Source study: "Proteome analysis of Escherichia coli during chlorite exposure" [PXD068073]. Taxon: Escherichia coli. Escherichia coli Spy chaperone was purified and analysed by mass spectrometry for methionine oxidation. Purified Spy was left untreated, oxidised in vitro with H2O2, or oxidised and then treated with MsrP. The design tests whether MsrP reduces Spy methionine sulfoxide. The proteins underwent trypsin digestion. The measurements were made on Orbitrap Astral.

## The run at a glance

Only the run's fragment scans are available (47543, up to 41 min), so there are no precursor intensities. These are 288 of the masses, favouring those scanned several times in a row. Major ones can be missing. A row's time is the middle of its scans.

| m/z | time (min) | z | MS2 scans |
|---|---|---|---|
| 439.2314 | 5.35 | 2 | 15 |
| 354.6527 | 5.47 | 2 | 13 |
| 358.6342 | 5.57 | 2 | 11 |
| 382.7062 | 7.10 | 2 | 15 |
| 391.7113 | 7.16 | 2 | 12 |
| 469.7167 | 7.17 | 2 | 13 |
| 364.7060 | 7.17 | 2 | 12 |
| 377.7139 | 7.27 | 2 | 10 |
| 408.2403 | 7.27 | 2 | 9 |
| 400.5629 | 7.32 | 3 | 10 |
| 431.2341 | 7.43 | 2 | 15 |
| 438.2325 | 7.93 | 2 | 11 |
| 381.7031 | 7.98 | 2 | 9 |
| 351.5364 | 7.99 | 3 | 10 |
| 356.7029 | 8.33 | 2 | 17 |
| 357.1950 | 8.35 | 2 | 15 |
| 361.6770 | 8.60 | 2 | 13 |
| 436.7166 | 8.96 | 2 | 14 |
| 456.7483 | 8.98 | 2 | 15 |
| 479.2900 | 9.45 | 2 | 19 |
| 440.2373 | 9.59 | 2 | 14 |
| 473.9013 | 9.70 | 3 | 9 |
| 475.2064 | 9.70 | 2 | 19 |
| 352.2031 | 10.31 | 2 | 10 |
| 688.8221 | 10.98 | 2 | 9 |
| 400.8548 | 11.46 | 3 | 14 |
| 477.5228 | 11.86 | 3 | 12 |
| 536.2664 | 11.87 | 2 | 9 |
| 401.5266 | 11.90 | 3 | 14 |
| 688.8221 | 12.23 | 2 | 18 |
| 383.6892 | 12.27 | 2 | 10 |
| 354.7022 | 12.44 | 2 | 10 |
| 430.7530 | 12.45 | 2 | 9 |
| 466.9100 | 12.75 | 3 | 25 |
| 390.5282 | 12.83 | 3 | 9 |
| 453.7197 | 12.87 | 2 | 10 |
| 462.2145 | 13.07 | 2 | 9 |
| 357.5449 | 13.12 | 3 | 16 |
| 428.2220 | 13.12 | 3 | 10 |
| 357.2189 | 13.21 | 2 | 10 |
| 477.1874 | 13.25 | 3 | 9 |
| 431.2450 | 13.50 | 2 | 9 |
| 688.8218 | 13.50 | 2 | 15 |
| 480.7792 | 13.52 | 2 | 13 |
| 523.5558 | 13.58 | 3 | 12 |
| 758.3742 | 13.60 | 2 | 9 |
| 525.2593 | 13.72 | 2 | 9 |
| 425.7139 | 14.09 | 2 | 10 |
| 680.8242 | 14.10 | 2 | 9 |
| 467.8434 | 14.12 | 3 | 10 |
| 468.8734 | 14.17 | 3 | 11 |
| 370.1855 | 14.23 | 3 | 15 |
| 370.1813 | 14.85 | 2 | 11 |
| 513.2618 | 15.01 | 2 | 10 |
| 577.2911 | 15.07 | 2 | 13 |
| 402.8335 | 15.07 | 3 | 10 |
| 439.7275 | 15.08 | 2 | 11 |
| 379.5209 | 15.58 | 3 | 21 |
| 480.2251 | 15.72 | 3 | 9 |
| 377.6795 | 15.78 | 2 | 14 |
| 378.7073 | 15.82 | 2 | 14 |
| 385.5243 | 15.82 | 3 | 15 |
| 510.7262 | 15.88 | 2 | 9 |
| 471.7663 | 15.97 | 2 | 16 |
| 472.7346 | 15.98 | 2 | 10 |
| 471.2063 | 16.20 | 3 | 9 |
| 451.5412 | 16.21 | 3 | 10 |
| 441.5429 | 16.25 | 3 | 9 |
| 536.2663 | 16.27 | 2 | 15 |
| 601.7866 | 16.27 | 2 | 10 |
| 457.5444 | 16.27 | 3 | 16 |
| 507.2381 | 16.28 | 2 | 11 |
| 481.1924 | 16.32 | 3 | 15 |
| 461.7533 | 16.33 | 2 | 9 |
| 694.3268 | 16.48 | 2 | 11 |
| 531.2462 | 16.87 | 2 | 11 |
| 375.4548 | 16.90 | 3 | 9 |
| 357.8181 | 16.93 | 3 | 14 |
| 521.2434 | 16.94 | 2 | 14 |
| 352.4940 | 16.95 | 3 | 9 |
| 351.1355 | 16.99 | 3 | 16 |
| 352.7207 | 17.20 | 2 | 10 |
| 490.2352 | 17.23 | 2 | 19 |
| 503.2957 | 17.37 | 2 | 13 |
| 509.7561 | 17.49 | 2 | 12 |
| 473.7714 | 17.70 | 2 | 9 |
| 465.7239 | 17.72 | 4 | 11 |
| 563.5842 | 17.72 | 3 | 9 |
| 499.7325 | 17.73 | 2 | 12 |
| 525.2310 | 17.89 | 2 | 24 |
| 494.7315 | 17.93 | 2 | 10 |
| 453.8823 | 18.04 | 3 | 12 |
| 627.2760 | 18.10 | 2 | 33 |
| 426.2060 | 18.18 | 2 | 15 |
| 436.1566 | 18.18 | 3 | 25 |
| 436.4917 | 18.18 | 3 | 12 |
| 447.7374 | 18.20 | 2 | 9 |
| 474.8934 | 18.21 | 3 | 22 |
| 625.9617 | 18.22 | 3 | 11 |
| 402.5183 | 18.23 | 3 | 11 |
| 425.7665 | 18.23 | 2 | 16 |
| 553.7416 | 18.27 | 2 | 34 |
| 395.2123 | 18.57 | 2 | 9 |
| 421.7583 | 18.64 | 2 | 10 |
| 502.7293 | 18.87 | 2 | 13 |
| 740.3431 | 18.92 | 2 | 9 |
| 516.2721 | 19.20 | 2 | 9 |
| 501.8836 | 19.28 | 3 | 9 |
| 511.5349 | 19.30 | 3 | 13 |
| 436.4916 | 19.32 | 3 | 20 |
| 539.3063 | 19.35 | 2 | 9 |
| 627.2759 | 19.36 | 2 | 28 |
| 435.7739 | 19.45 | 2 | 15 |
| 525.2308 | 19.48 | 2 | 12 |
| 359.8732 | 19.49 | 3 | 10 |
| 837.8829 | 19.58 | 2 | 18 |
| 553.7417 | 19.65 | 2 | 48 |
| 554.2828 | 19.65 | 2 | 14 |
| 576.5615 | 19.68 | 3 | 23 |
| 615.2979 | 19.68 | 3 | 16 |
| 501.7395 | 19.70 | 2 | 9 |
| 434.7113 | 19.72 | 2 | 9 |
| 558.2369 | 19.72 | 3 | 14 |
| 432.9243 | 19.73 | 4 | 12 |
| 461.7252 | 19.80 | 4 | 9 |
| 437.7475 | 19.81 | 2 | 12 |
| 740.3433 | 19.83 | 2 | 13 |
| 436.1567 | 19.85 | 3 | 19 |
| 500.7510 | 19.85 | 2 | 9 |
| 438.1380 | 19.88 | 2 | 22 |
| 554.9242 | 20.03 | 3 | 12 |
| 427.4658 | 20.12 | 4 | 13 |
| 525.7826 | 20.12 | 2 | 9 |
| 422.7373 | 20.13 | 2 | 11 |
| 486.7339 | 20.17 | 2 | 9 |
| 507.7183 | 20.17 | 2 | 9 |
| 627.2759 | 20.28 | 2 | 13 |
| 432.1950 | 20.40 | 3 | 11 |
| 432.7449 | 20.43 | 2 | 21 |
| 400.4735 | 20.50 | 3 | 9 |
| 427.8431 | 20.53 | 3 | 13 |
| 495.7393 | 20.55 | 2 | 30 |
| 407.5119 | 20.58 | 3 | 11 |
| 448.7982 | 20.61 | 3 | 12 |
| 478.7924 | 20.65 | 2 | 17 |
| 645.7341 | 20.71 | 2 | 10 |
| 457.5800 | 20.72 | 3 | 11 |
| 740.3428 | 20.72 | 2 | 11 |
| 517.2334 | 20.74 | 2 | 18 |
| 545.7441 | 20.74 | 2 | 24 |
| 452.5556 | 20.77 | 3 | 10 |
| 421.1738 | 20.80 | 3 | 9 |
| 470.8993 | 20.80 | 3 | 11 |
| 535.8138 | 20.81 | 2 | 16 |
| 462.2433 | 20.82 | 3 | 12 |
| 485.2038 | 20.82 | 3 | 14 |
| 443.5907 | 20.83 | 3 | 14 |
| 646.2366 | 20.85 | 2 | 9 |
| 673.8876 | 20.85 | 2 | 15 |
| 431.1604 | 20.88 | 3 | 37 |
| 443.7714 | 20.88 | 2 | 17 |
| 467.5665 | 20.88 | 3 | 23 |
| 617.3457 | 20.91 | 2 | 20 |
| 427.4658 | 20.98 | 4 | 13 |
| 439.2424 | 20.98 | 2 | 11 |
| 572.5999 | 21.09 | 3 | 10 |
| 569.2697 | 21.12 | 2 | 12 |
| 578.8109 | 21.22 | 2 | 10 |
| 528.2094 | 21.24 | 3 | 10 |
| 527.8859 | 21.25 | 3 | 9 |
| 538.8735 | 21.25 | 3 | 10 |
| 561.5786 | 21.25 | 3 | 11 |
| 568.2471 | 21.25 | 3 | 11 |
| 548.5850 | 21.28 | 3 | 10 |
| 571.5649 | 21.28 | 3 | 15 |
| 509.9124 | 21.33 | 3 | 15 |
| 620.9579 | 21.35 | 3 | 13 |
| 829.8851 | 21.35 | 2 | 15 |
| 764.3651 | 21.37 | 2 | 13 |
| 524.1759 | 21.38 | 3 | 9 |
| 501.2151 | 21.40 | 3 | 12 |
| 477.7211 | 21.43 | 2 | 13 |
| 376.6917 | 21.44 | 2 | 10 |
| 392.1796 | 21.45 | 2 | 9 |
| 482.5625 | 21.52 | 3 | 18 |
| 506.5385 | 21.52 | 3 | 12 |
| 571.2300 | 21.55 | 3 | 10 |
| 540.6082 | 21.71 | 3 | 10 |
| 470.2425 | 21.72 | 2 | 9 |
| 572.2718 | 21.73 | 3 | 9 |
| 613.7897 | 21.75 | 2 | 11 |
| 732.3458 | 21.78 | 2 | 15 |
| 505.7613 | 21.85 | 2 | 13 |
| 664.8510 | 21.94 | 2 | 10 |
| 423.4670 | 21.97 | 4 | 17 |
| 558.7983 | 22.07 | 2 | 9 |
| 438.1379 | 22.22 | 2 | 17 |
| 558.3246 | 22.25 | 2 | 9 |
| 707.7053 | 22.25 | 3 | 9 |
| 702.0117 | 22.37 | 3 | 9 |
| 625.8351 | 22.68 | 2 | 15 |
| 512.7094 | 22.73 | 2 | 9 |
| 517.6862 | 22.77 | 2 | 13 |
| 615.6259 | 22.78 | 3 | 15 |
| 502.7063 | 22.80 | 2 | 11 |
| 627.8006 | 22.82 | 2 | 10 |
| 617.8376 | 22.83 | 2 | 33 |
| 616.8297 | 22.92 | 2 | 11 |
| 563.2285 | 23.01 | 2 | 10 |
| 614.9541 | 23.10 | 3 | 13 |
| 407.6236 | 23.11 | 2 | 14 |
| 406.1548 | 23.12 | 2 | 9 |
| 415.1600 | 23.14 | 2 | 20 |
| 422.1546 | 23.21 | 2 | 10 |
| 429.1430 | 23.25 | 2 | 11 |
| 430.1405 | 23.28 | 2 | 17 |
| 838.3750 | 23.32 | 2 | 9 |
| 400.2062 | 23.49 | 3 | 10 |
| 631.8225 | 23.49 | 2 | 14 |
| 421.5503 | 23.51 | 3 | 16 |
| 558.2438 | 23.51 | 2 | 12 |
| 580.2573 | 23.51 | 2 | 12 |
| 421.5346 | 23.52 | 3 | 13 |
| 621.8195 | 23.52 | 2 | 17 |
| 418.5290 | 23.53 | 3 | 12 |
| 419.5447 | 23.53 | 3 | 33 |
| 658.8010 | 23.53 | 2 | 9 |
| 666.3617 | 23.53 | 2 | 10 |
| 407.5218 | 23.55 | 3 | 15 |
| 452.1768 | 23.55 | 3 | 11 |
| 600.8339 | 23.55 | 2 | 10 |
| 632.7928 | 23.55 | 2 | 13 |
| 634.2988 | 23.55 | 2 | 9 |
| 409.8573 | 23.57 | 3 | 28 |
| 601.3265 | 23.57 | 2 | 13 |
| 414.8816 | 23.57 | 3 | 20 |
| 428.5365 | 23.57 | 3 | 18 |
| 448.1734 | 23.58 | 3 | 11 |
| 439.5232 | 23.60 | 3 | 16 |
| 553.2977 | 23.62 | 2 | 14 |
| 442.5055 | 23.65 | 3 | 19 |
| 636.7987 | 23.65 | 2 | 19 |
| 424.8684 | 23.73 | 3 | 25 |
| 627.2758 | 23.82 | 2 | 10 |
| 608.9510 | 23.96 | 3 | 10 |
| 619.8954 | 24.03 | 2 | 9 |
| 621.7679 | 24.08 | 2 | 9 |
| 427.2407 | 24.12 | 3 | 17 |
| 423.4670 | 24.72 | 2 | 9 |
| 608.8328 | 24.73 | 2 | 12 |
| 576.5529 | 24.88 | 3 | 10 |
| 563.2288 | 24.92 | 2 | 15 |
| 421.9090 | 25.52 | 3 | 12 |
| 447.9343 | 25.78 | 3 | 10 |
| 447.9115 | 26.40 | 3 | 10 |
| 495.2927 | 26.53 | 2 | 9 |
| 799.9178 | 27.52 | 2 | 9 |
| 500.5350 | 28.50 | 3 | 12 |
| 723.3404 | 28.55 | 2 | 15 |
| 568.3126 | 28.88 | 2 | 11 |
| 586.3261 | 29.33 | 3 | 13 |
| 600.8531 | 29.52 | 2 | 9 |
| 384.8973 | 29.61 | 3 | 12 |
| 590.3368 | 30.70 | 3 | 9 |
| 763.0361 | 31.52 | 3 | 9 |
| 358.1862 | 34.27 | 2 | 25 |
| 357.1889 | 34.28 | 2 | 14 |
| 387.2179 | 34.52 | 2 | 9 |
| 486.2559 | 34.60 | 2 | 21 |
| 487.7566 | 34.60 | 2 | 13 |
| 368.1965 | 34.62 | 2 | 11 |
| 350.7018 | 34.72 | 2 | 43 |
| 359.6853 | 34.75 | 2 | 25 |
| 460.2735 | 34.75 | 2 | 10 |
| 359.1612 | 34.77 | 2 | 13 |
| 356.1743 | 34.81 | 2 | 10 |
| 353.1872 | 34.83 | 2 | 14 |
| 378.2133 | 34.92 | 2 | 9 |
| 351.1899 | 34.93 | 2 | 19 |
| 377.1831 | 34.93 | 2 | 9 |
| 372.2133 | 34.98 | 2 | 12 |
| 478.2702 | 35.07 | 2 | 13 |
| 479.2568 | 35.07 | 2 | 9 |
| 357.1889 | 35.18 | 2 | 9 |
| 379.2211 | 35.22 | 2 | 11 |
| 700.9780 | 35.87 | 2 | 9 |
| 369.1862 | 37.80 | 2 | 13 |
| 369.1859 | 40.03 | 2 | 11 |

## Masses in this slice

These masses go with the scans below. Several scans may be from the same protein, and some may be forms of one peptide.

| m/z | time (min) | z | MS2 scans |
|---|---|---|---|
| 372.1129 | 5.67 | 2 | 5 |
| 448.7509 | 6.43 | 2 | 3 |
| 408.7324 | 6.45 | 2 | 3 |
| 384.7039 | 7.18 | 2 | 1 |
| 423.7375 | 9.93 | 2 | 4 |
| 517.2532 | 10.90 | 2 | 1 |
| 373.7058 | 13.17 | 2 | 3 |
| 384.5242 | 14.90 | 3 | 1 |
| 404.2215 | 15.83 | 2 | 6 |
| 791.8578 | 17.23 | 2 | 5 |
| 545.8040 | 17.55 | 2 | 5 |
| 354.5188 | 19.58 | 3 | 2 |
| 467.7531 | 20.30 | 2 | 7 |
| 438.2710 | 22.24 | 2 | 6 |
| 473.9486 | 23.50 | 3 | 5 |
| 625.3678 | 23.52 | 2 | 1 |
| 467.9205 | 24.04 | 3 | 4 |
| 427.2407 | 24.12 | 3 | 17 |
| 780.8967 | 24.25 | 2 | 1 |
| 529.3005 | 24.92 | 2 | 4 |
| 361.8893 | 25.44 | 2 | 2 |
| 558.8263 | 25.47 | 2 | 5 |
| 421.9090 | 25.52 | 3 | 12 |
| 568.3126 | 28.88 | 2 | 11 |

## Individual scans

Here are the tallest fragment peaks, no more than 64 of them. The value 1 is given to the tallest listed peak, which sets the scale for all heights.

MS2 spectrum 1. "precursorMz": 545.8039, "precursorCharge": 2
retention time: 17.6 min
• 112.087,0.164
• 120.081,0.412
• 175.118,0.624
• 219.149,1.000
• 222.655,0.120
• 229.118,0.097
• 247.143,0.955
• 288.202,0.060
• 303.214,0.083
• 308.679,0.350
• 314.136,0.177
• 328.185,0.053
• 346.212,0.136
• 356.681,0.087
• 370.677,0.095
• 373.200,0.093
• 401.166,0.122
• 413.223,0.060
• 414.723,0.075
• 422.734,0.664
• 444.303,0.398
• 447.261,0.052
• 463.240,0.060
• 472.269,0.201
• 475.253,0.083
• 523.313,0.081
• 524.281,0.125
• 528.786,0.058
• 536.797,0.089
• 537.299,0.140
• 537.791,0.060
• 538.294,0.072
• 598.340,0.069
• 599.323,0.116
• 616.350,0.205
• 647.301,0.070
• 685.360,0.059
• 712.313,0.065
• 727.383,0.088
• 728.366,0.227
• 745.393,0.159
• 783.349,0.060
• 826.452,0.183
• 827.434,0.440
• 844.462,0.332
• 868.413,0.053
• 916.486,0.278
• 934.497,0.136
Candidate: FVVEGDLRR [confident]
Protein: Small ribosomal subunit protein uS13 (rpsM, P0A7T1)
Fragment ions:
imm. R-NH3: 112.087
imm. F: 120.081
y1: 175.118
a2: 219.149
internal VE: 229.118
b2: 247.143
y5^2: 308.679
internal VVE: 328.185
b3: 346.212
y6^2: 373.200
internal VEGD: 401.166
y7^2: 422.734
y3: 444.303
a4: 447.261
y8^2: 472.269
b4: 475.253
precursor-H2O^2: 536.797
y5-H2O: 598.340
y5-NH3: 599.323
y5: 616.350
b6: 647.301
y6-H2O: 727.383
y6-NH3: 728.366
y6: 745.393
y7-H2O: 826.452
y7-NH3: 827.434
y7: 844.462
b8: 916.486

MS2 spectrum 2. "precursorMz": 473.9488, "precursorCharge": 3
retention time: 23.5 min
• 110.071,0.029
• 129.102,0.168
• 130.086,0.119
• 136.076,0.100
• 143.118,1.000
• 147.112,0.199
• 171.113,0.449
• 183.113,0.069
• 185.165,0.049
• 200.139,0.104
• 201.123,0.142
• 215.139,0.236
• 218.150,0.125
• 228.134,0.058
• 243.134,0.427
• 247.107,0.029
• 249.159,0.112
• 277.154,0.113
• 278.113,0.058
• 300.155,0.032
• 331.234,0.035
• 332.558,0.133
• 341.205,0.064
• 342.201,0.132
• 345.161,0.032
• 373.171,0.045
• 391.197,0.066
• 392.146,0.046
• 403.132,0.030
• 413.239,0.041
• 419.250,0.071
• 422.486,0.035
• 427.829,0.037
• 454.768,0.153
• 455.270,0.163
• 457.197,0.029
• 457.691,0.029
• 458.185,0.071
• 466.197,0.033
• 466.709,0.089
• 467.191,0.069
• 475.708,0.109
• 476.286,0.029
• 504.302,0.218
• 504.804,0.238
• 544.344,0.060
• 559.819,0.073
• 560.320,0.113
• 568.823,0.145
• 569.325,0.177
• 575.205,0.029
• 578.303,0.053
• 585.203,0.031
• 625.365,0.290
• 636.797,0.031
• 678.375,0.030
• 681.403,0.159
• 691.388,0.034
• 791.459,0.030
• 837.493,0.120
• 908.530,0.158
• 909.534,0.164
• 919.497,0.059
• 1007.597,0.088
Candidate: AVLEVAGVHNVLAK [confident]
Protein: Small ribosomal subunit protein uS5 (rpsE, P0A7W3)
Fragment ions:
imm. H: 110.071
y1-H2O: 129.102
y1-NH3: 130.086
a2: 143.118
y1: 147.112
b2: 171.113
y2-H2O: 200.139
y2-NH3: 201.123
internal LE-CO: 215.139
y2: 218.150
internal VAG: 228.134
internal LE: 243.134
internal EVA: 300.155
y3: 331.234
y6^2: 341.205
internal VLE: 342.201
b4: 413.239
y8^2: 419.250
y9^2: 454.768
y9^2 iso1: 455.270
y10^2: 504.302
y10^2 iso1: 504.804
y5: 544.344
y11-H2O^2: 559.819
y11^2: 568.823
y11^2 iso1: 569.325
y12^2: 625.365
y6: 681.403
y8: 837.493
y9: 908.530
y9 iso1: 909.534
y10: 1007.597

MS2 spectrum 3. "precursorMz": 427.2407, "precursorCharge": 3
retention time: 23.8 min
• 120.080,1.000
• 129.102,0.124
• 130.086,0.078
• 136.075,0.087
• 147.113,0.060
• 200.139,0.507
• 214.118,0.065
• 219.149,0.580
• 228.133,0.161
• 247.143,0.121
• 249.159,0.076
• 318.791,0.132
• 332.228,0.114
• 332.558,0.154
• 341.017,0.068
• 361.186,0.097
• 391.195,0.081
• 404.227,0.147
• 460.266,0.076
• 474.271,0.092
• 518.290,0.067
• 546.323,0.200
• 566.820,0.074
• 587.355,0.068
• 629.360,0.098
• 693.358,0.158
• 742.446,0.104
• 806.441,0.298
Candidate: FVNILM[Oxidation]VDGKK [confident]
Protein: Small ribosomal subunit protein uS7 (rpsG, P66607)
Fragment ions:
imm. F: 120.080
y1-H2O: 129.102
y1-NH3: 130.086
y1: 147.113
internal NI-CO: 200.139
internal VN: 214.118
a2: 219.149
internal NI: 228.133
b2: 247.143
y3: 332.228
b3: 361.186
y8^2: 460.266
b4: 474.271
y5: 546.323
y10^2: 566.820
b5: 587.355
y6-CH4SO: 629.360
y6: 693.358
y7-CH4SO: 742.446
y7: 806.441

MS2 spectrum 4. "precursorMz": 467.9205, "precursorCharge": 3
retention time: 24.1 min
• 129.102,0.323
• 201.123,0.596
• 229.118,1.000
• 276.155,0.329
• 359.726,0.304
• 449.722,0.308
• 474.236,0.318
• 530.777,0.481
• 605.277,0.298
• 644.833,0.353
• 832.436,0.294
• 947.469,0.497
Candidate: IDLLDKVEAEEK [confident]
Protein: GTPase ObgE/CgtA (obgE, P42641) (or a close relative)
Fragment ions:
y1-H2O: 129.102
a2: 201.123
b2: 229.118
y2: 276.155
y8^2: 474.236
y9^2: 530.777
y5: 605.277
y11^2: 644.833
y7: 832.436
y8: 947.469

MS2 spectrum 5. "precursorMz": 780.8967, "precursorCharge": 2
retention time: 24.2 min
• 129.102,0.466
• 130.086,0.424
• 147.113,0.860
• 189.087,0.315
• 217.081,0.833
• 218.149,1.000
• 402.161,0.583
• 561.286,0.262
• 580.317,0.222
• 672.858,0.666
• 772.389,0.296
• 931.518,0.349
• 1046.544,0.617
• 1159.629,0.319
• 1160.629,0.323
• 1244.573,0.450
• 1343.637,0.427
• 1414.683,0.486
Candidate: SEGQIDTLRDEVAK [confident]
Protein: Small ribosomal subunit protein uS13 (rpsM, P0A7T1)
Fragment ions:
y1-H2O: 129.102
y1-NH3: 130.086
y1: 147.113
a2: 189.087
b2: 217.081
y2: 218.149
b4: 402.161
y5: 561.286
y10^2: 580.317
y12^2: 672.858
precursor-NH3^2: 772.389
y8: 931.518
y9: 1046.544
y10: 1159.629
y10 iso1: 1160.629
b11: 1244.573
b12: 1343.637
b13: 1414.683

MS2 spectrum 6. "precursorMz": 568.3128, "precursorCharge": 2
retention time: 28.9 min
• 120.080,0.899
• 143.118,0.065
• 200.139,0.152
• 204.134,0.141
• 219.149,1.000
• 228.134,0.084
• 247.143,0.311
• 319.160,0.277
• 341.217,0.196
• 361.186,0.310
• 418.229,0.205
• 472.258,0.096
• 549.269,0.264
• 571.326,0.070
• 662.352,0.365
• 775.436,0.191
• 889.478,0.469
Against scan 3, this peptide measures about 144.09 Da lighter. Shared peaks include scan 3's b2 and b3. Moved by the same mass: that scan's y6 to 549.269 (y5 here), y7 to 662.352 (y6 here).
Candidate: FVNILMVDGK [confident]
Protein: Small ribosomal subunit protein uS7 (rpsG, P66607)
Fragment ions:
imm. F: 120.080
internal NI-CO: 200.139
y2: 204.134
a2: 219.149
internal NI: 228.134
b2: 247.143
y3: 319.160
internal NIL: 341.217
b3: 361.186
y4: 418.229
internal NILM: 472.258
y5: 549.269
y6: 662.352
y7: 775.436
y8: 889.478

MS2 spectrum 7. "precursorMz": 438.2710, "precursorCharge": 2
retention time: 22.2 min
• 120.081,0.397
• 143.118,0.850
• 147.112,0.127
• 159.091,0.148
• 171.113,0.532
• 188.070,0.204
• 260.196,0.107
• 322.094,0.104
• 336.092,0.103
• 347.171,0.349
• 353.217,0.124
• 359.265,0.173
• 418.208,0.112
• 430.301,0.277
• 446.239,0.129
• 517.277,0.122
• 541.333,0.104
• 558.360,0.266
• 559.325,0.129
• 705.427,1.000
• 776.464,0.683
Candidate: VAFQAVIK [confident]
Protein: Large ribosomal subunit protein bL20 (rplT, P0A7L5)
Fragment ions:
imm. F: 120.081
a2: 143.118
y1: 147.112
b2: 171.113
y2: 260.196
internal AFQ: 347.171
y6^2: 353.217
y3: 359.265
internal AFQA: 418.208
y4: 430.301
b4: 446.239
b5: 517.277
y5-NH3: 541.333
y5: 558.360
y6: 705.427
y7: 776.464

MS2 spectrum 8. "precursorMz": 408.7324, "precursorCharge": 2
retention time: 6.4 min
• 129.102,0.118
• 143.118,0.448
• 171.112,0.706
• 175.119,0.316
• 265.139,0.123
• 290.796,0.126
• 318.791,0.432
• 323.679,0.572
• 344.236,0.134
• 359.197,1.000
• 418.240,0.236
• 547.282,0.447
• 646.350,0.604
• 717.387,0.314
Candidate: VAVEKDR [confident]
Protein: Ribosomal large subunit pseudouridine synthase B (rluB, Q8X4Q8)
Fragment ions:
a2: 143.118
b2: 171.112
y1: 175.119
y4-H2O^2: 265.139
y5^2: 323.679
y6^2: 359.197
y3: 418.240
y4: 547.282
y5: 646.350
y6: 717.387

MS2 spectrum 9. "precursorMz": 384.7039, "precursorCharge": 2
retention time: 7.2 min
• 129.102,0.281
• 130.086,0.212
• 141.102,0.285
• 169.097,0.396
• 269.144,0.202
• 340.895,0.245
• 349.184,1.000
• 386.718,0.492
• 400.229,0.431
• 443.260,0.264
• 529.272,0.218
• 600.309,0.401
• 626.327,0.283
Candidate: APAEPQR [confident]
Protein: Dihydrolipoyl dehydrogenase (lpdA, P0A9P2)
Fragment ions:
a2: 141.102
b2: 169.097
y6^2: 349.184
y3: 400.229
y4: 529.272
y5: 600.309

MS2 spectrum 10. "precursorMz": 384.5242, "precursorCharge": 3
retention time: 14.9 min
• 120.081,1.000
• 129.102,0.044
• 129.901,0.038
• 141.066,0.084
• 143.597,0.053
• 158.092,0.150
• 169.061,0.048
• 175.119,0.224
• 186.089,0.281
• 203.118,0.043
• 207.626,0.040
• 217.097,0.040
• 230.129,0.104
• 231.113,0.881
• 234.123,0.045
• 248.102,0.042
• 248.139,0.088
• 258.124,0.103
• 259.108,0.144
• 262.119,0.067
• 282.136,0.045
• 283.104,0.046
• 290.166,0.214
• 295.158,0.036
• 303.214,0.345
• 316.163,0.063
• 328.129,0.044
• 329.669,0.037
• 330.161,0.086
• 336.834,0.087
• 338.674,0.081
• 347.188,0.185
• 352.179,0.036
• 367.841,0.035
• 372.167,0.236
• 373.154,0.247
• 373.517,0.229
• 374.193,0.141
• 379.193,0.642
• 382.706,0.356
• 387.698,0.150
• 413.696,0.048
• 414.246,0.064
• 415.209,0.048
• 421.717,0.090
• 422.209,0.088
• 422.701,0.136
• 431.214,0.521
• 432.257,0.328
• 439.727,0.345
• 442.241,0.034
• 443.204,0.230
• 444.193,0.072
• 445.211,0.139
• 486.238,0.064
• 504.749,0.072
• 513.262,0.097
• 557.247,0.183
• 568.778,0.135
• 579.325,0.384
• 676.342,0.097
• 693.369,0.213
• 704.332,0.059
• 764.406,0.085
Candidate: FDNIVSEAEK [fairly confident]
Protein: Putative DNA primase (C4TIF7)
Fragment ions:
imm. F: 120.081
y1-H2O: 129.102
y5^2: 282.136
y3-NH3: 330.161
y3: 347.188
b6: 676.342
Probable second peptide in the scan: QFNANFEKR [z=3] - y1 175.119, y2 303.214, y3 432.257, y4 579.325, y5 693.369, y6 764.406

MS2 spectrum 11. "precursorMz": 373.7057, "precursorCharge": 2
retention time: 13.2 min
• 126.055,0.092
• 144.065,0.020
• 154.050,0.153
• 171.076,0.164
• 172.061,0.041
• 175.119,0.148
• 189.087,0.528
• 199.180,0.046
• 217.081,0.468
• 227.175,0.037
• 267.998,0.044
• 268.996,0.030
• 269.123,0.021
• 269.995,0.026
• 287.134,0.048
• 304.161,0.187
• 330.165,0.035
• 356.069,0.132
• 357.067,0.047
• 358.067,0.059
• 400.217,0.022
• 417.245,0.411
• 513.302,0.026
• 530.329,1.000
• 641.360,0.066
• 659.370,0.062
Candidate: SEIGNVK [fairly confident]
Fragment ions:
a2: 189.087
b2: 217.081
b3: 330.165
y4-NH3: 400.217
y4: 417.245
y5-NH3: 513.302
y5: 530.329
y6-H2O: 641.360
y6: 659.370

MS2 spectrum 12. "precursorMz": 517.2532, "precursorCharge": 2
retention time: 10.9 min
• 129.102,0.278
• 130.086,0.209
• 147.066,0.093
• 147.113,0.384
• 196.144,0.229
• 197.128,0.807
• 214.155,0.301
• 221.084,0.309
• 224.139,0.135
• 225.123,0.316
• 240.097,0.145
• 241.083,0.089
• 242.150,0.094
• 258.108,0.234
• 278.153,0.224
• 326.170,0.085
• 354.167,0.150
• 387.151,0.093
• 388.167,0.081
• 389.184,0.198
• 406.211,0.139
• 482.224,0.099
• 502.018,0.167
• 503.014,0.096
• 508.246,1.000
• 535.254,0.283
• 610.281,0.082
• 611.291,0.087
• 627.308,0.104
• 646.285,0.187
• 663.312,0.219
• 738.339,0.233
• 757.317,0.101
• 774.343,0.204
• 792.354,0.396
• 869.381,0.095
Candidate: QLEQEQMK [confident]
Protein: Large ribosomal subunit protein bL19 (rplS, P0A7K8)
Fragment ions:
y1-H2O: 129.102
y1-NH3: 130.086
y1: 147.113
a2: 214.155
b2-H2O: 224.139
b2-NH3: 225.123
internal EQ-H2O: 240.097
b2: 242.150
internal EQ: 258.108
y2: 278.153
b3-NH3: 354.167
internal EQE: 387.151
y6-NH3^2: 388.167
y3-NH3: 389.184
y3: 406.211
b4-NH3: 482.224
precursor-H2O^2: 508.246
y4: 535.254
b5-H2O: 610.281
y5-NH3: 646.285
y5: 663.312
b6-H2O: 738.339
y6-H2O: 774.343
y6: 792.354
b7-H2O: 869.381

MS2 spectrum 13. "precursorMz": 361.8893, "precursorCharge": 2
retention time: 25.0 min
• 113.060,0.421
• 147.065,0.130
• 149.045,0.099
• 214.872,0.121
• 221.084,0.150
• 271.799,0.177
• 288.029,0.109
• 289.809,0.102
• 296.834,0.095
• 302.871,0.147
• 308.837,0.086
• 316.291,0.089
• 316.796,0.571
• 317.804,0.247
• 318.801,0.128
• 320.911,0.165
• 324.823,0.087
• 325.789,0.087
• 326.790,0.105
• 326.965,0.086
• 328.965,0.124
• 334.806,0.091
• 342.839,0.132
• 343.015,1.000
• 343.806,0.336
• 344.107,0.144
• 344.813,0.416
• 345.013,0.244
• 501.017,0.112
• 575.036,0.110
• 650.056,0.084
Candidate: unassigned

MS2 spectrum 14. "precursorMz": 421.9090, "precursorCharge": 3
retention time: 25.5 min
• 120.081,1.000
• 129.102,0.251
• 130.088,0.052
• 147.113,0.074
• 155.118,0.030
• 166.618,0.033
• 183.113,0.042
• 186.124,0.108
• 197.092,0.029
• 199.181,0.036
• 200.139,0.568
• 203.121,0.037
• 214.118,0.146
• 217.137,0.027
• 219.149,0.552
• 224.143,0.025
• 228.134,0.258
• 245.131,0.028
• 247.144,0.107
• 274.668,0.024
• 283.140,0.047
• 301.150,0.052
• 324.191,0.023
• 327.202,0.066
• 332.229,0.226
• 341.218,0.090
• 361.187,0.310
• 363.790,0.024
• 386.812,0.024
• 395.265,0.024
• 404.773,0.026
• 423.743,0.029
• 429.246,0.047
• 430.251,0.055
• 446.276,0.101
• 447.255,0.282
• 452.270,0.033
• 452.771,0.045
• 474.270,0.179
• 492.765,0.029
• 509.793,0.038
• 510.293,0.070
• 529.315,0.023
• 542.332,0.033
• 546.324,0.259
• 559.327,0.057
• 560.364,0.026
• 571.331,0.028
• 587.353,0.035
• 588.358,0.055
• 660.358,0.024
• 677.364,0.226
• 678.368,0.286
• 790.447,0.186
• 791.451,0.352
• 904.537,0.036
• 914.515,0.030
Compared with scan 3, this peptide measures about 16.00 Da lighter. Shared peaks include that scan's b2, b3, b4, b5, y1, y3 and y5. Moved by the same mass, divided by the ion's charge: that scan's y6 to 677.364, y7 to 790.447, y8^2 to 452.270.
Candidate: FVNILMVDGKK [confident]
Protein: Small ribosomal subunit protein uS7 (rpsG, P66607)
Fragment ions:
imm. F: 120.081
y1-H2O: 129.102
y1-NH3: 130.088
y1: 147.113
y3^2: 166.618
internal GK: 186.124
internal NI-CO: 200.139
internal VN: 214.118
internal LM-CO: 217.137
a2: 219.149
internal NI: 228.134
internal LM: 245.131
b2: 247.144
internal DGK: 301.150
internal VNI: 327.202
y3: 332.229
internal NIL: 341.218
b3: 361.187
y4-H2O: 429.246
a4: 446.276
y4: 447.255
y8^2: 452.270
b4: 474.270
y5: 546.324
b5: 587.353
y6: 677.364
y7: 790.447

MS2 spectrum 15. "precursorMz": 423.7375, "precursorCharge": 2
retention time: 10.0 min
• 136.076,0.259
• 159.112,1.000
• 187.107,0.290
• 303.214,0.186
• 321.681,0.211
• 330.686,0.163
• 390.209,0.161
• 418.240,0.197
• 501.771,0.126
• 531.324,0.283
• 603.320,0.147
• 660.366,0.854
Candidate: SVEIDRK [confident]
Protein: Large ribosomal subunit protein bL20 (rplT, P0A7L5)
Fragment ions:
a2: 159.112
b2: 187.107
y2: 303.214
y5-H2O^2: 321.681
y5^2: 330.686
y3: 418.240
y4: 531.324
y5: 660.366

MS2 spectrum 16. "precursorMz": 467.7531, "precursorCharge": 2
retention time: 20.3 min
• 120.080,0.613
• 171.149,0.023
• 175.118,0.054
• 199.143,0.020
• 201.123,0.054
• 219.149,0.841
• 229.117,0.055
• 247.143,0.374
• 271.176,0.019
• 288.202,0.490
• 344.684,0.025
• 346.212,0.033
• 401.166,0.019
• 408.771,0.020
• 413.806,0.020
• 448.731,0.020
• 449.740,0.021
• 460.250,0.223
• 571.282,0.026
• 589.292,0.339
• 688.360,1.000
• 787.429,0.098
Relative to scan 1, the neutral mass is about 156.10 Da lighter. Recurring here: scan 1's b2, b3 and y1. Shifted by that mass, divided by the ion's charge: that scan's y3 to 288.202 (y2 here), y5 to 460.250 (y4 here), y6 to 589.292 (y5 here), y7 to 688.360 (y6 here), y7^2 to 344.684 (y6^2 here).
Candidate: FVVEGDLR [confident]
Protein: Small ribosomal subunit protein uS13 (rpsM, P0A7T1)
Fragment ions:
imm. F: 120.080
internal VV-CO: 171.149
y1: 175.118
internal VV: 199.143
internal VE-CO: 201.123
a2: 219.149
internal VE: 229.117
b2: 247.143
y2-NH3: 271.176
y2: 288.202
y6^2: 344.684
b3: 346.212
internal VEGD: 401.166
y4: 460.250
y5-H2O: 571.282
y5: 589.292
y6: 688.360
y7: 787.429

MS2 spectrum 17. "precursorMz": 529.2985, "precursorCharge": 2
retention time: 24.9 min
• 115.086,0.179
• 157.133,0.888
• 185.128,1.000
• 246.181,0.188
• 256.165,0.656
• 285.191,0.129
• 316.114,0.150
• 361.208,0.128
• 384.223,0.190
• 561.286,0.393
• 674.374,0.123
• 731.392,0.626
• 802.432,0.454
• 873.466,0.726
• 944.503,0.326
Candidate: LAAAGIAEDVK [confident]
Protein: Small ribosomal subunit protein uS13 (rpsM, P0A7T1)
Fragment ions:
a2: 157.133
b2: 185.128
y2: 246.181
b3: 256.165
internal AED: 316.114
y3: 361.208
b5: 384.223
y5: 561.286
y6: 674.374
y7: 731.392
y8: 802.432
y9: 873.466
y10: 944.503

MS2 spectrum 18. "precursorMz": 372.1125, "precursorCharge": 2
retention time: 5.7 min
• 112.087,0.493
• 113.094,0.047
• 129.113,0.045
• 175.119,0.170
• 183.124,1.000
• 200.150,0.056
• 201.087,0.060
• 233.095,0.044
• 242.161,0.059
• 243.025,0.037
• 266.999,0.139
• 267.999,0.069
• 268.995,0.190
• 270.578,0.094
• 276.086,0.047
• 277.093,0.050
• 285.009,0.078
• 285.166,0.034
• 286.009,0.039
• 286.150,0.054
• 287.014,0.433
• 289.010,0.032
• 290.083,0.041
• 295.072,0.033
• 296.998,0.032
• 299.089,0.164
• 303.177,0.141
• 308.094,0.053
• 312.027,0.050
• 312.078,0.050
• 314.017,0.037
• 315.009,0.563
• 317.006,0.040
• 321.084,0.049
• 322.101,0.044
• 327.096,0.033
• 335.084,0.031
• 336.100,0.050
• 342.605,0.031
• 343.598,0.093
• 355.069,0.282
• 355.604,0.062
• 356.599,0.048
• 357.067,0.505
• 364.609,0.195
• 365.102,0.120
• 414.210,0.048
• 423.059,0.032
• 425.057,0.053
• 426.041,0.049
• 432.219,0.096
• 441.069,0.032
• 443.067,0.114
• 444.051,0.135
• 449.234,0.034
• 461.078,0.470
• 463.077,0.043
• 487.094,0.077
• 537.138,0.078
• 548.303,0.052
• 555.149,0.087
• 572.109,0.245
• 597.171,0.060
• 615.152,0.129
Candidate: no peptide assigned

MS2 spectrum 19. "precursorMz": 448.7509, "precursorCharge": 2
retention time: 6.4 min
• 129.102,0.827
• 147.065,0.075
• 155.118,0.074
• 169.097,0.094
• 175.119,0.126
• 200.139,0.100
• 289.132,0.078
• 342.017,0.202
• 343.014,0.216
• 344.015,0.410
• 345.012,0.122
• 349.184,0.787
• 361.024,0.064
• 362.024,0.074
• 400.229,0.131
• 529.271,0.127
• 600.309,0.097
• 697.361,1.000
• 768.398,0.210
Against scan 9, this peptide measures about 128.09 Da heavier. Shared peaks include that scan's y3, y4, y5 and y6^2.
Candidate: KAPAEPQR [confident]
Protein: Dihydrolipoyl dehydrogenase (lpdA, P0A9P2)
Fragment ions:
internal AP: 169.097
y1: 175.119
b2: 200.139
y6^2: 349.184
y3: 400.229
y4: 529.271
y5: 600.309
y6: 697.361
y7: 768.398

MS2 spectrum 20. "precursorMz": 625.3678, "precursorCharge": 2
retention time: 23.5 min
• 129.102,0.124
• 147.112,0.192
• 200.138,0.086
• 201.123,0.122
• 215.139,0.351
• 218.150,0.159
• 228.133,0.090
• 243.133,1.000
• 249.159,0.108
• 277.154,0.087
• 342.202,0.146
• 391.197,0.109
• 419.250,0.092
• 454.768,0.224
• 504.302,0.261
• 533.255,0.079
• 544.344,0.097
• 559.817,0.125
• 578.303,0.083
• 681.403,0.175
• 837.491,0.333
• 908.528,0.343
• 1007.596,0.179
Compared with scan 2, this peptide measures about 170.10 Da lighter. Shared peaks include that scan's y5, y6, y8, y8^2, y9, y9^2, y10 and y10^2. Moved by the same mass: scan 2's b4 to 243.133 (b2 here).
Candidate: LEVAGVHNVLAK [confident]
Protein: Small ribosomal subunit protein uS5 (rpsE, P0A7W3)
Fragment ions:
y1-H2O: 129.102
y1: 147.112
y2-H2O: 200.138
y2-NH3: 201.123
a2: 215.139
y2: 218.150
internal VAG: 228.133
b2: 243.133
b3: 342.202
y8^2: 419.250
y9^2: 454.768
y10^2: 504.302
y5: 544.344
y11-H2O^2: 559.817
y6: 681.403
y8: 837.491
y9: 908.528
y10: 1007.596

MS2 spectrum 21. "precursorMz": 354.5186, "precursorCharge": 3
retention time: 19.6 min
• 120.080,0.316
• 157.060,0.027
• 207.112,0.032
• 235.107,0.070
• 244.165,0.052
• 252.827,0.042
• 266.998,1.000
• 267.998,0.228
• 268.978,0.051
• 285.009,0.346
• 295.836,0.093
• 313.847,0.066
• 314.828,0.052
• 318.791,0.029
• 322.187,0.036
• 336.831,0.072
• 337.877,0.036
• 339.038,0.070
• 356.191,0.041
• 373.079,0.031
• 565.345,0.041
Candidate: FSDFALHPK [fairly confident]
Protein: ATP-dependent RNA helicase RhlB (rhlB, Q8XAT4)
Fragment ions:
imm. F: 120.080
a2: 207.112
b2: 235.107
y2: 244.165
y5: 565.345

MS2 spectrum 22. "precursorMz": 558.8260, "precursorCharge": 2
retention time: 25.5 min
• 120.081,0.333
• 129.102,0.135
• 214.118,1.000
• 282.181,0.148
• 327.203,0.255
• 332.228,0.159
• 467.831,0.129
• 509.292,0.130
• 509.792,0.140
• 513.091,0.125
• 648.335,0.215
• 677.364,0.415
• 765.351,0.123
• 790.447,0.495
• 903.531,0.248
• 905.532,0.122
Compared with scan 14, the neutral mass is about 147.07 Da lighter. Recurring here: that scan's y3, y6 and y7. Moved by the same mass: that scan's b3 to 214.118 (b2 here), b4 to 327.203 (b3 here).
Candidate: VNILMVDGKK [confident]
Protein: Small ribosomal subunit protein uS7 (rpsG, P66607)
Fragment ions:
y1-H2O: 129.102
b2: 214.118
b3: 327.203
y3: 332.228
y9^2: 509.292
y9^2 iso1: 509.792
y6: 677.364
y7: 790.447
y8: 903.531

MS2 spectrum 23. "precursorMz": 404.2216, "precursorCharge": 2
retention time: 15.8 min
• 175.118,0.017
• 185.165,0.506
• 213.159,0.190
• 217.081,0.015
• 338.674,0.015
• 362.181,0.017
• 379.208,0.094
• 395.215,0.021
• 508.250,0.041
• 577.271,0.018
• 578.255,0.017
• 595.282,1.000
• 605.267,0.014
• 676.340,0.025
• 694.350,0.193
Candidate: IVSEFGR [confident]
Protein: Small ribosomal subunit protein uS15 (rpsO, P0ADZ4)
Fragment ions:
y1: 175.118
a2: 185.165
b2: 213.159
internal SE: 217.081
y6-H2O^2: 338.674
y3-NH3: 362.181
y3: 379.208
precursor-H2O^2: 395.215
y4: 508.250
y5-H2O: 577.271
y5-NH3: 578.255
y5: 595.282
y6-H2O: 676.340
y6: 694.350

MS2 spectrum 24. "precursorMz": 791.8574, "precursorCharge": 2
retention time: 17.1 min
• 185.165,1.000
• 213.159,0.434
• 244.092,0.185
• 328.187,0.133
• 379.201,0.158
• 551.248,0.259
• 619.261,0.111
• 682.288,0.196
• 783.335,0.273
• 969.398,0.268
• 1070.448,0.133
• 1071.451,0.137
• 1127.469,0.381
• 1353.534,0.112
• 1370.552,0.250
Candidate: VIDQGTGETMGDMTK [confident]
Protein: GTPase ObgE/CgtA (obgE, P42641) (or a close relative)
Fragment ions:
a2: 185.165
b2: 213.159
internal DQ: 244.092
b3: 328.187
y3: 379.201
y5: 551.248
y12-H2O^2: 619.261
y6: 682.288
y7: 783.335
y9: 969.398
y10: 1070.448
y10 iso1: 1071.451
y11: 1127.469
y13-NH3: 1353.534
y13: 1370.552

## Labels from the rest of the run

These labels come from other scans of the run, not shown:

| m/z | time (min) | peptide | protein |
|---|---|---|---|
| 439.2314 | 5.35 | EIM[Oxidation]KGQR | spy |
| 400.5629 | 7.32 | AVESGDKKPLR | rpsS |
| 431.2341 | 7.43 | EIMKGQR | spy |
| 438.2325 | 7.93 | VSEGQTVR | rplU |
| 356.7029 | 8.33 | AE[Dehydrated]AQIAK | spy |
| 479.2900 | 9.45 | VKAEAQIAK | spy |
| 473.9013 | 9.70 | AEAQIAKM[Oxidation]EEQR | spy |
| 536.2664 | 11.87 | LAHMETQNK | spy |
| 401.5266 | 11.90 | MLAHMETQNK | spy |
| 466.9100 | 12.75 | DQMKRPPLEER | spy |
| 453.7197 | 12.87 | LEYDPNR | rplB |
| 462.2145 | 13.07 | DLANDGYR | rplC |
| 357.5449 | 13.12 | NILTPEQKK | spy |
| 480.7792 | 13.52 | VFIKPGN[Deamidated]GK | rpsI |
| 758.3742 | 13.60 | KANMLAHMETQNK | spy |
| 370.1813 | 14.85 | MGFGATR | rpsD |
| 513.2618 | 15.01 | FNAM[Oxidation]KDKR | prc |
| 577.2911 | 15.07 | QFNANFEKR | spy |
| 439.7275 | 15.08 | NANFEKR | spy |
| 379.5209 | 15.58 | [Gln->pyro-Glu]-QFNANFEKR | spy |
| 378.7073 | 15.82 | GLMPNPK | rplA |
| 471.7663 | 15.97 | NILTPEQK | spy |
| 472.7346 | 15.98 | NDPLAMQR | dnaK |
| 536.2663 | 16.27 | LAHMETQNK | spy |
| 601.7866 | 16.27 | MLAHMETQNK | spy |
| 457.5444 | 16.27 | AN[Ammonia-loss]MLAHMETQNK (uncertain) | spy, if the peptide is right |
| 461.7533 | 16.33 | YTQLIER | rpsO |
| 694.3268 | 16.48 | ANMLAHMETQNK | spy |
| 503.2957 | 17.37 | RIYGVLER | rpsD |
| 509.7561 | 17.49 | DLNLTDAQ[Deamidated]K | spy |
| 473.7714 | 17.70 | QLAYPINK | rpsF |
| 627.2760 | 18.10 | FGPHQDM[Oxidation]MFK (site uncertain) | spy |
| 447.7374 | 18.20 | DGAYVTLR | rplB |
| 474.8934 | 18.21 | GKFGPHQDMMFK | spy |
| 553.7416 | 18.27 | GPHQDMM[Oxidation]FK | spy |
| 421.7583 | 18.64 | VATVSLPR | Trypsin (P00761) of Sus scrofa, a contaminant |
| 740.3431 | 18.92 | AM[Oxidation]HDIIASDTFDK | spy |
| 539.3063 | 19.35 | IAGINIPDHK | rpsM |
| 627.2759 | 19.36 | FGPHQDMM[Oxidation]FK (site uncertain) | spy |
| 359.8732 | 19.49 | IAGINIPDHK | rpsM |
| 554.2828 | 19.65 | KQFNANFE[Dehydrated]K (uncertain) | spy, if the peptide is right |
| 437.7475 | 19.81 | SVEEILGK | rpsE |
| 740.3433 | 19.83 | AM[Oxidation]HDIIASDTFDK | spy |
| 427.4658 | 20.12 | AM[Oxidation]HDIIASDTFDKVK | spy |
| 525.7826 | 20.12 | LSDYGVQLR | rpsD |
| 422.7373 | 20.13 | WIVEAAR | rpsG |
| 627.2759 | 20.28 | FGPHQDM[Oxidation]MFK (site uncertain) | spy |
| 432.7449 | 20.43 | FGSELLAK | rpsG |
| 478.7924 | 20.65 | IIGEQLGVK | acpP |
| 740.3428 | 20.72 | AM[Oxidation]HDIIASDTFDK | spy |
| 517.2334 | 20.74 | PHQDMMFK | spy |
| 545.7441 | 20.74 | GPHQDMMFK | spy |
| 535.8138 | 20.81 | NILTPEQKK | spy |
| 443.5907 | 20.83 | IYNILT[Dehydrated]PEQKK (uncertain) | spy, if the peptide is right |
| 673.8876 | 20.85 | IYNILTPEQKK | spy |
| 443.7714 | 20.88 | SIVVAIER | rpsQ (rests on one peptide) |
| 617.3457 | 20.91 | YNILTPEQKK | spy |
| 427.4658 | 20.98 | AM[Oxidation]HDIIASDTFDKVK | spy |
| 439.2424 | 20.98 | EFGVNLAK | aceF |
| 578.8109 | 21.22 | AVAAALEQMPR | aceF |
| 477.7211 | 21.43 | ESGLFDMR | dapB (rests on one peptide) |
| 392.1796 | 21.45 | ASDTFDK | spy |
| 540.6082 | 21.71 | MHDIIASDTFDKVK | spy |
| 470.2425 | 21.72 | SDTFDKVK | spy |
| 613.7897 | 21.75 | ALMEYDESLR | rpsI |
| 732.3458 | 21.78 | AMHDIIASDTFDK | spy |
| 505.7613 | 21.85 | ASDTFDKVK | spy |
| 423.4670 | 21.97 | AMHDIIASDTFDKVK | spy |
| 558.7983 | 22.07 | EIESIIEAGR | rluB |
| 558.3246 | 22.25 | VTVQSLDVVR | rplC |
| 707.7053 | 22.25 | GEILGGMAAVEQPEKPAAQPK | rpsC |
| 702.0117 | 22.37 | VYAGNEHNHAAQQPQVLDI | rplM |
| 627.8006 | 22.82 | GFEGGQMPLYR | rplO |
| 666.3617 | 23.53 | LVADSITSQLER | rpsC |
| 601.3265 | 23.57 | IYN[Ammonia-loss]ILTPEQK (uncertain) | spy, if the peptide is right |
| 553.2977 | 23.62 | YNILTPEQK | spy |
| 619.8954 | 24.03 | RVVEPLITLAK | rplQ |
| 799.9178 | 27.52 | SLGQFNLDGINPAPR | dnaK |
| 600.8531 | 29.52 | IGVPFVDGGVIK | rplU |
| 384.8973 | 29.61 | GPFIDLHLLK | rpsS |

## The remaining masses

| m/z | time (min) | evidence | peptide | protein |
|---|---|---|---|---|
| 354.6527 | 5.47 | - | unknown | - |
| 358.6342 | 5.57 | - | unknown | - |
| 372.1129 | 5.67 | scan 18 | unknown | - |
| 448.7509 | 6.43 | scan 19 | KAPAEPQR | lpdA |
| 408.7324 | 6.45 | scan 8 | VAVEKDR | rluB |
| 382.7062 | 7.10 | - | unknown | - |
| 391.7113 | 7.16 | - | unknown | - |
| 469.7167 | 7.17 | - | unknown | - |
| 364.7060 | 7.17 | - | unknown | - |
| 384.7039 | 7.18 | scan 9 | APAEPQR | lpdA |
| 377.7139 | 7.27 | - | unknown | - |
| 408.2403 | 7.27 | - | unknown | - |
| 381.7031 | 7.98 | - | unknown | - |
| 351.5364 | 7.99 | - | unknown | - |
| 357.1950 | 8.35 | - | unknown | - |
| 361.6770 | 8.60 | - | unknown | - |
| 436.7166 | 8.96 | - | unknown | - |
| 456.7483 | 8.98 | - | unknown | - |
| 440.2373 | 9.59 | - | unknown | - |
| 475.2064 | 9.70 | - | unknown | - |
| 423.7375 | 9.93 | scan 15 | SVEIDRK | rplT |
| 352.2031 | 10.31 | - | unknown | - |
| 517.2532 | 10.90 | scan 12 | QLEQEQMK | rplS |
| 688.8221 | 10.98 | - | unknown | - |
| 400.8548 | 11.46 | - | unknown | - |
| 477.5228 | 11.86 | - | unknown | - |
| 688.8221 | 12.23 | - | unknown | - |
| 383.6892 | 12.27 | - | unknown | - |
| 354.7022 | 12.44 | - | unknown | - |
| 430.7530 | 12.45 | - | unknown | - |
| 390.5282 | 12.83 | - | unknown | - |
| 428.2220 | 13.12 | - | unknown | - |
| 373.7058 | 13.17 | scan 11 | SEIGNVK | - |
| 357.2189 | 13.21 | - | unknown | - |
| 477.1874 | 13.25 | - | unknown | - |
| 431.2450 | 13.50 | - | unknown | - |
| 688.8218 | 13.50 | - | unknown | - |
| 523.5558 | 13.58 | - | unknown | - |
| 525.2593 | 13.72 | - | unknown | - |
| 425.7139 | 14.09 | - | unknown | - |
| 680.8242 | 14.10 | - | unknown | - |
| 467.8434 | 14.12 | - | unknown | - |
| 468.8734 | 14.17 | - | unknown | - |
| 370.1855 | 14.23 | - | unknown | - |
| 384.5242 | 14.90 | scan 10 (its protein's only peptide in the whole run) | FDNIVSEAEK | Putative DNA primase (C4TIF7) (rests on one peptide) |
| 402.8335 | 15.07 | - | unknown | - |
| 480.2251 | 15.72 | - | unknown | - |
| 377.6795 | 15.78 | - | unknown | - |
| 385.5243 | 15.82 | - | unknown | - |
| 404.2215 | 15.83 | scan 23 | IVSEFGR | rpsO |
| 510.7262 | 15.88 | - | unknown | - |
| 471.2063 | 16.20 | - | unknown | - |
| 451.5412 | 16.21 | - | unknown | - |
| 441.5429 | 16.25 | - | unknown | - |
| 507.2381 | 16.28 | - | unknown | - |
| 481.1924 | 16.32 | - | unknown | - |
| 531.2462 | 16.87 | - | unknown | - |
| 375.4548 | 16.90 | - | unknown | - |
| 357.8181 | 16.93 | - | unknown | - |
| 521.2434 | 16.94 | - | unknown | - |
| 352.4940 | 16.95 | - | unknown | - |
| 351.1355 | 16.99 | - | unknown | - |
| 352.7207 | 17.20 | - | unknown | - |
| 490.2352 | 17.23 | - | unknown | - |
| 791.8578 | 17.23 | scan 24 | VIDQGTGETMGDMTK | obgE (or a close relative) |
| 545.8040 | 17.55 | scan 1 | FVVEGDLRR | rpsM |
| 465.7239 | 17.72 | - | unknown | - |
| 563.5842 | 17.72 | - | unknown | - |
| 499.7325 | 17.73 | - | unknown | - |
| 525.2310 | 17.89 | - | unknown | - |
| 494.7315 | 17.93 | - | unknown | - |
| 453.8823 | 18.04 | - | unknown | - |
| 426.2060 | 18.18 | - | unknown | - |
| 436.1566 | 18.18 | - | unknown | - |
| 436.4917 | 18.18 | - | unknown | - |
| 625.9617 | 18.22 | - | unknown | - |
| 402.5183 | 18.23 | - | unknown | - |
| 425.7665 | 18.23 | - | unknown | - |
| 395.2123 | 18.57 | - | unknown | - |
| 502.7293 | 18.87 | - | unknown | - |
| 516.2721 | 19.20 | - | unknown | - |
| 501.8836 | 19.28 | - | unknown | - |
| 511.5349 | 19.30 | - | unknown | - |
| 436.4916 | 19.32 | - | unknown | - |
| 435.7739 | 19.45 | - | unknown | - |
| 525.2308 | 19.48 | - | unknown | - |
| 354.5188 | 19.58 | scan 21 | FSDFALHPK | rhlB |
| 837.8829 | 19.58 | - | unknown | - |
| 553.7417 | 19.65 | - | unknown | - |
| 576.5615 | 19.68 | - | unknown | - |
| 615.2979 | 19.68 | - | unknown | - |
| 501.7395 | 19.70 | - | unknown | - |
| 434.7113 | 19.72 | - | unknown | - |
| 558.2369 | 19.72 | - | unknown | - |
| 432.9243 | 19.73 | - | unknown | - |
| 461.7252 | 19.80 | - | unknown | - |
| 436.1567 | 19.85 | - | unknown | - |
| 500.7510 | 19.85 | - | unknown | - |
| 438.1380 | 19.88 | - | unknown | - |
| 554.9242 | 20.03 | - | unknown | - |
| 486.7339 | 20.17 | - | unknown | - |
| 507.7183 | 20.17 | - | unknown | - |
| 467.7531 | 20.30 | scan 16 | FVVEGDLR | rpsM |
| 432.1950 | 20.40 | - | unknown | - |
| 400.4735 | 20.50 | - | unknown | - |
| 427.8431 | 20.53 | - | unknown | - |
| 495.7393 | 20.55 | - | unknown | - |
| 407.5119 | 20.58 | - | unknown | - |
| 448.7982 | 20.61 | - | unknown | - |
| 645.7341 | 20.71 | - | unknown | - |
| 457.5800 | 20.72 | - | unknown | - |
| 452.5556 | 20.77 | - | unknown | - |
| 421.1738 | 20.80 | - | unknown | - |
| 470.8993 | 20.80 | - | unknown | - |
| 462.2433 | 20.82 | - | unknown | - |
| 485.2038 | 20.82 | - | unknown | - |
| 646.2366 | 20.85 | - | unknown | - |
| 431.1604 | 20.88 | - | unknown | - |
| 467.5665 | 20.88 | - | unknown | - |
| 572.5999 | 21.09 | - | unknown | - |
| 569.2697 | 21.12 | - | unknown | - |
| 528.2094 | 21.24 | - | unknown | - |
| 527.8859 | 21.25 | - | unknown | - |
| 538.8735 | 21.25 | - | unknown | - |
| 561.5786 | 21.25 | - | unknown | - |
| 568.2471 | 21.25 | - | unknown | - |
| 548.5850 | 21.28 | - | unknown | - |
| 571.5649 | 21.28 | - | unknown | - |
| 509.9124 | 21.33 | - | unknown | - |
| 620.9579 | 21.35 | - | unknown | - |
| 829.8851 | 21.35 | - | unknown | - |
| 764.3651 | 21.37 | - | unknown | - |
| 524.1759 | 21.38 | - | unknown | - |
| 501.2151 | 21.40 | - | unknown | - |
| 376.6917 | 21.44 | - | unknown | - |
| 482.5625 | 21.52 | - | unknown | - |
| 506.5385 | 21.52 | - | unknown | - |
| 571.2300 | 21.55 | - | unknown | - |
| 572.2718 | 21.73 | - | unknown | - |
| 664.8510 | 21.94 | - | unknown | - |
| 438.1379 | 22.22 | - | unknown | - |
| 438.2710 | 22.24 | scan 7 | VAFQAVIK | rplT |
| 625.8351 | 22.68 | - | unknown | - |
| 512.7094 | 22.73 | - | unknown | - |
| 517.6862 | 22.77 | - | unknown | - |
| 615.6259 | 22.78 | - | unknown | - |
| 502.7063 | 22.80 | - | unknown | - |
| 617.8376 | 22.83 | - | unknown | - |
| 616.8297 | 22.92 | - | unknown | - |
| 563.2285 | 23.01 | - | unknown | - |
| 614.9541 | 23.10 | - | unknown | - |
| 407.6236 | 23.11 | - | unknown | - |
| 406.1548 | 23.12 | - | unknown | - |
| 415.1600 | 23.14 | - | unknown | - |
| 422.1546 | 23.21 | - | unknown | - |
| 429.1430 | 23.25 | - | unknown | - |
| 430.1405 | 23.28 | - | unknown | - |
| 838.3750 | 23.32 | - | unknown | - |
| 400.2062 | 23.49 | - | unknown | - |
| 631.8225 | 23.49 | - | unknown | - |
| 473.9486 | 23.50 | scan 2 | AVLEVAGVHNVLAK | rpsE |
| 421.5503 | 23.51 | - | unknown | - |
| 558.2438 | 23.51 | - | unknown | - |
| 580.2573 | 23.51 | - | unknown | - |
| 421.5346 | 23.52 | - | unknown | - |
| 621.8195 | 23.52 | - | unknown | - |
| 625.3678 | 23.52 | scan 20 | LEVAGVHNVLAK | rpsE |
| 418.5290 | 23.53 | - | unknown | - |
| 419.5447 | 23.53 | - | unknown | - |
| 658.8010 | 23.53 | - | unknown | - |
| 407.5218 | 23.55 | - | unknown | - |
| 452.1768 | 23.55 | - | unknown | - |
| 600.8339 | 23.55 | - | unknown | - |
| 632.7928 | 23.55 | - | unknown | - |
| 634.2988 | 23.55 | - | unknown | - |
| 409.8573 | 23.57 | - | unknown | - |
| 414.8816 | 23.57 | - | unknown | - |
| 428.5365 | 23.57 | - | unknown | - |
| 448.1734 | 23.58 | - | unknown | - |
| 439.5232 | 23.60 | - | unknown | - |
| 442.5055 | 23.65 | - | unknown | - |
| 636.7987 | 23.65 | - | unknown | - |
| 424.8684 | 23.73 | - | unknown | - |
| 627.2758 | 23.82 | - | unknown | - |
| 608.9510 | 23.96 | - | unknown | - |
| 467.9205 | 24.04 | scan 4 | IDLLDKVEAEEK | obgE (or a close relative) |
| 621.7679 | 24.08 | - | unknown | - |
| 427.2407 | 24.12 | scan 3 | FVNILM[Oxidation]VDGKK | rpsG |
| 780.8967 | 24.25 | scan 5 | SEGQIDTLRDEVAK | rpsM |
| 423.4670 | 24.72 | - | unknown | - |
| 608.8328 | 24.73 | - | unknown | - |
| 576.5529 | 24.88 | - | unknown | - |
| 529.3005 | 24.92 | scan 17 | LAAAGIAEDVK | rpsM |
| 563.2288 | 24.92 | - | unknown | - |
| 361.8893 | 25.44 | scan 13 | unknown | - |
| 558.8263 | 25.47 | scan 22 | VNILMVDGKK | rpsG |
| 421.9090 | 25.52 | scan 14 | FVNILMVDGKK | rpsG |
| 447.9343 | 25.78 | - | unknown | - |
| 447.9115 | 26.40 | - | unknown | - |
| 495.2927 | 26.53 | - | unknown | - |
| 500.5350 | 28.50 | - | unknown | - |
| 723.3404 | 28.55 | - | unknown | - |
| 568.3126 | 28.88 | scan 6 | FVNILMVDGK | rpsG |
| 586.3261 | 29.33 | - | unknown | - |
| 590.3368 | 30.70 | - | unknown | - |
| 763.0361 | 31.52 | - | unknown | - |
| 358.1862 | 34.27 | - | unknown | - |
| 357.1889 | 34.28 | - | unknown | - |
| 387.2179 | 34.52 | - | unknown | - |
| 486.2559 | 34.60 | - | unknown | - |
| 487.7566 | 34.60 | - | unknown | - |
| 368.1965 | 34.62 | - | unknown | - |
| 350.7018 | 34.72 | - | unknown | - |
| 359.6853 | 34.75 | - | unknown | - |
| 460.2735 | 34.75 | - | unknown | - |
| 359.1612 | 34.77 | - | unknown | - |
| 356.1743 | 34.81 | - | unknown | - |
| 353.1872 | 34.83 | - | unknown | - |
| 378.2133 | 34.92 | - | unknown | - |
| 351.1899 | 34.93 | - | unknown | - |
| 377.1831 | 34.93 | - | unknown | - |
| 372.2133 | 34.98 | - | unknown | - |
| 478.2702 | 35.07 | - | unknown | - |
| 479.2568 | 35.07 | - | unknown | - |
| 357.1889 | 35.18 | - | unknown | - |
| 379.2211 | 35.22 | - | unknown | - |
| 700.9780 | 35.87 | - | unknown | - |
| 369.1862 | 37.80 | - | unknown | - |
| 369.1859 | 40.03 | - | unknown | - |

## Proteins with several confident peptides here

- Scans 1, 5, 16 and 17: 4 peptides of Small ribosomal subunit protein uS13 (rpsM, P0A7T1). These scans cover residues 34-44 and 49-71 of its 118 residues.
- Scans 2 and 20: 2 peptides of Small ribosomal subunit protein uS5 (rpsE, P0A7W3). These scans cover residues 113-126 of its 167 residues.
- Scans 3, 6, 14 and 22: 3 peptides of Small ribosomal subunit protein uS7 (rpsG, P66607). These scans cover residues 26-36 of its 156 residues.
- Scans 4 and 24: 2 peptides of GTPase ObgE/CgtA (obgE, P42641). These scans cover residues 96-110 and 285-296 of its 390 residues. Each could also come from a close relative.
- Scans 7 and 15: 2 peptides of Large ribosomal subunit protein bL20 (rplT, P0A7L5). These scans cover residues 34-41 and 87-93 of its 118 residues.
- Scans 9 and 19: 2 peptides of Dihydrolipoyl dehydrogenase (lpdA, P0A9P2). These scans cover residues 256-263 of its 474 residues.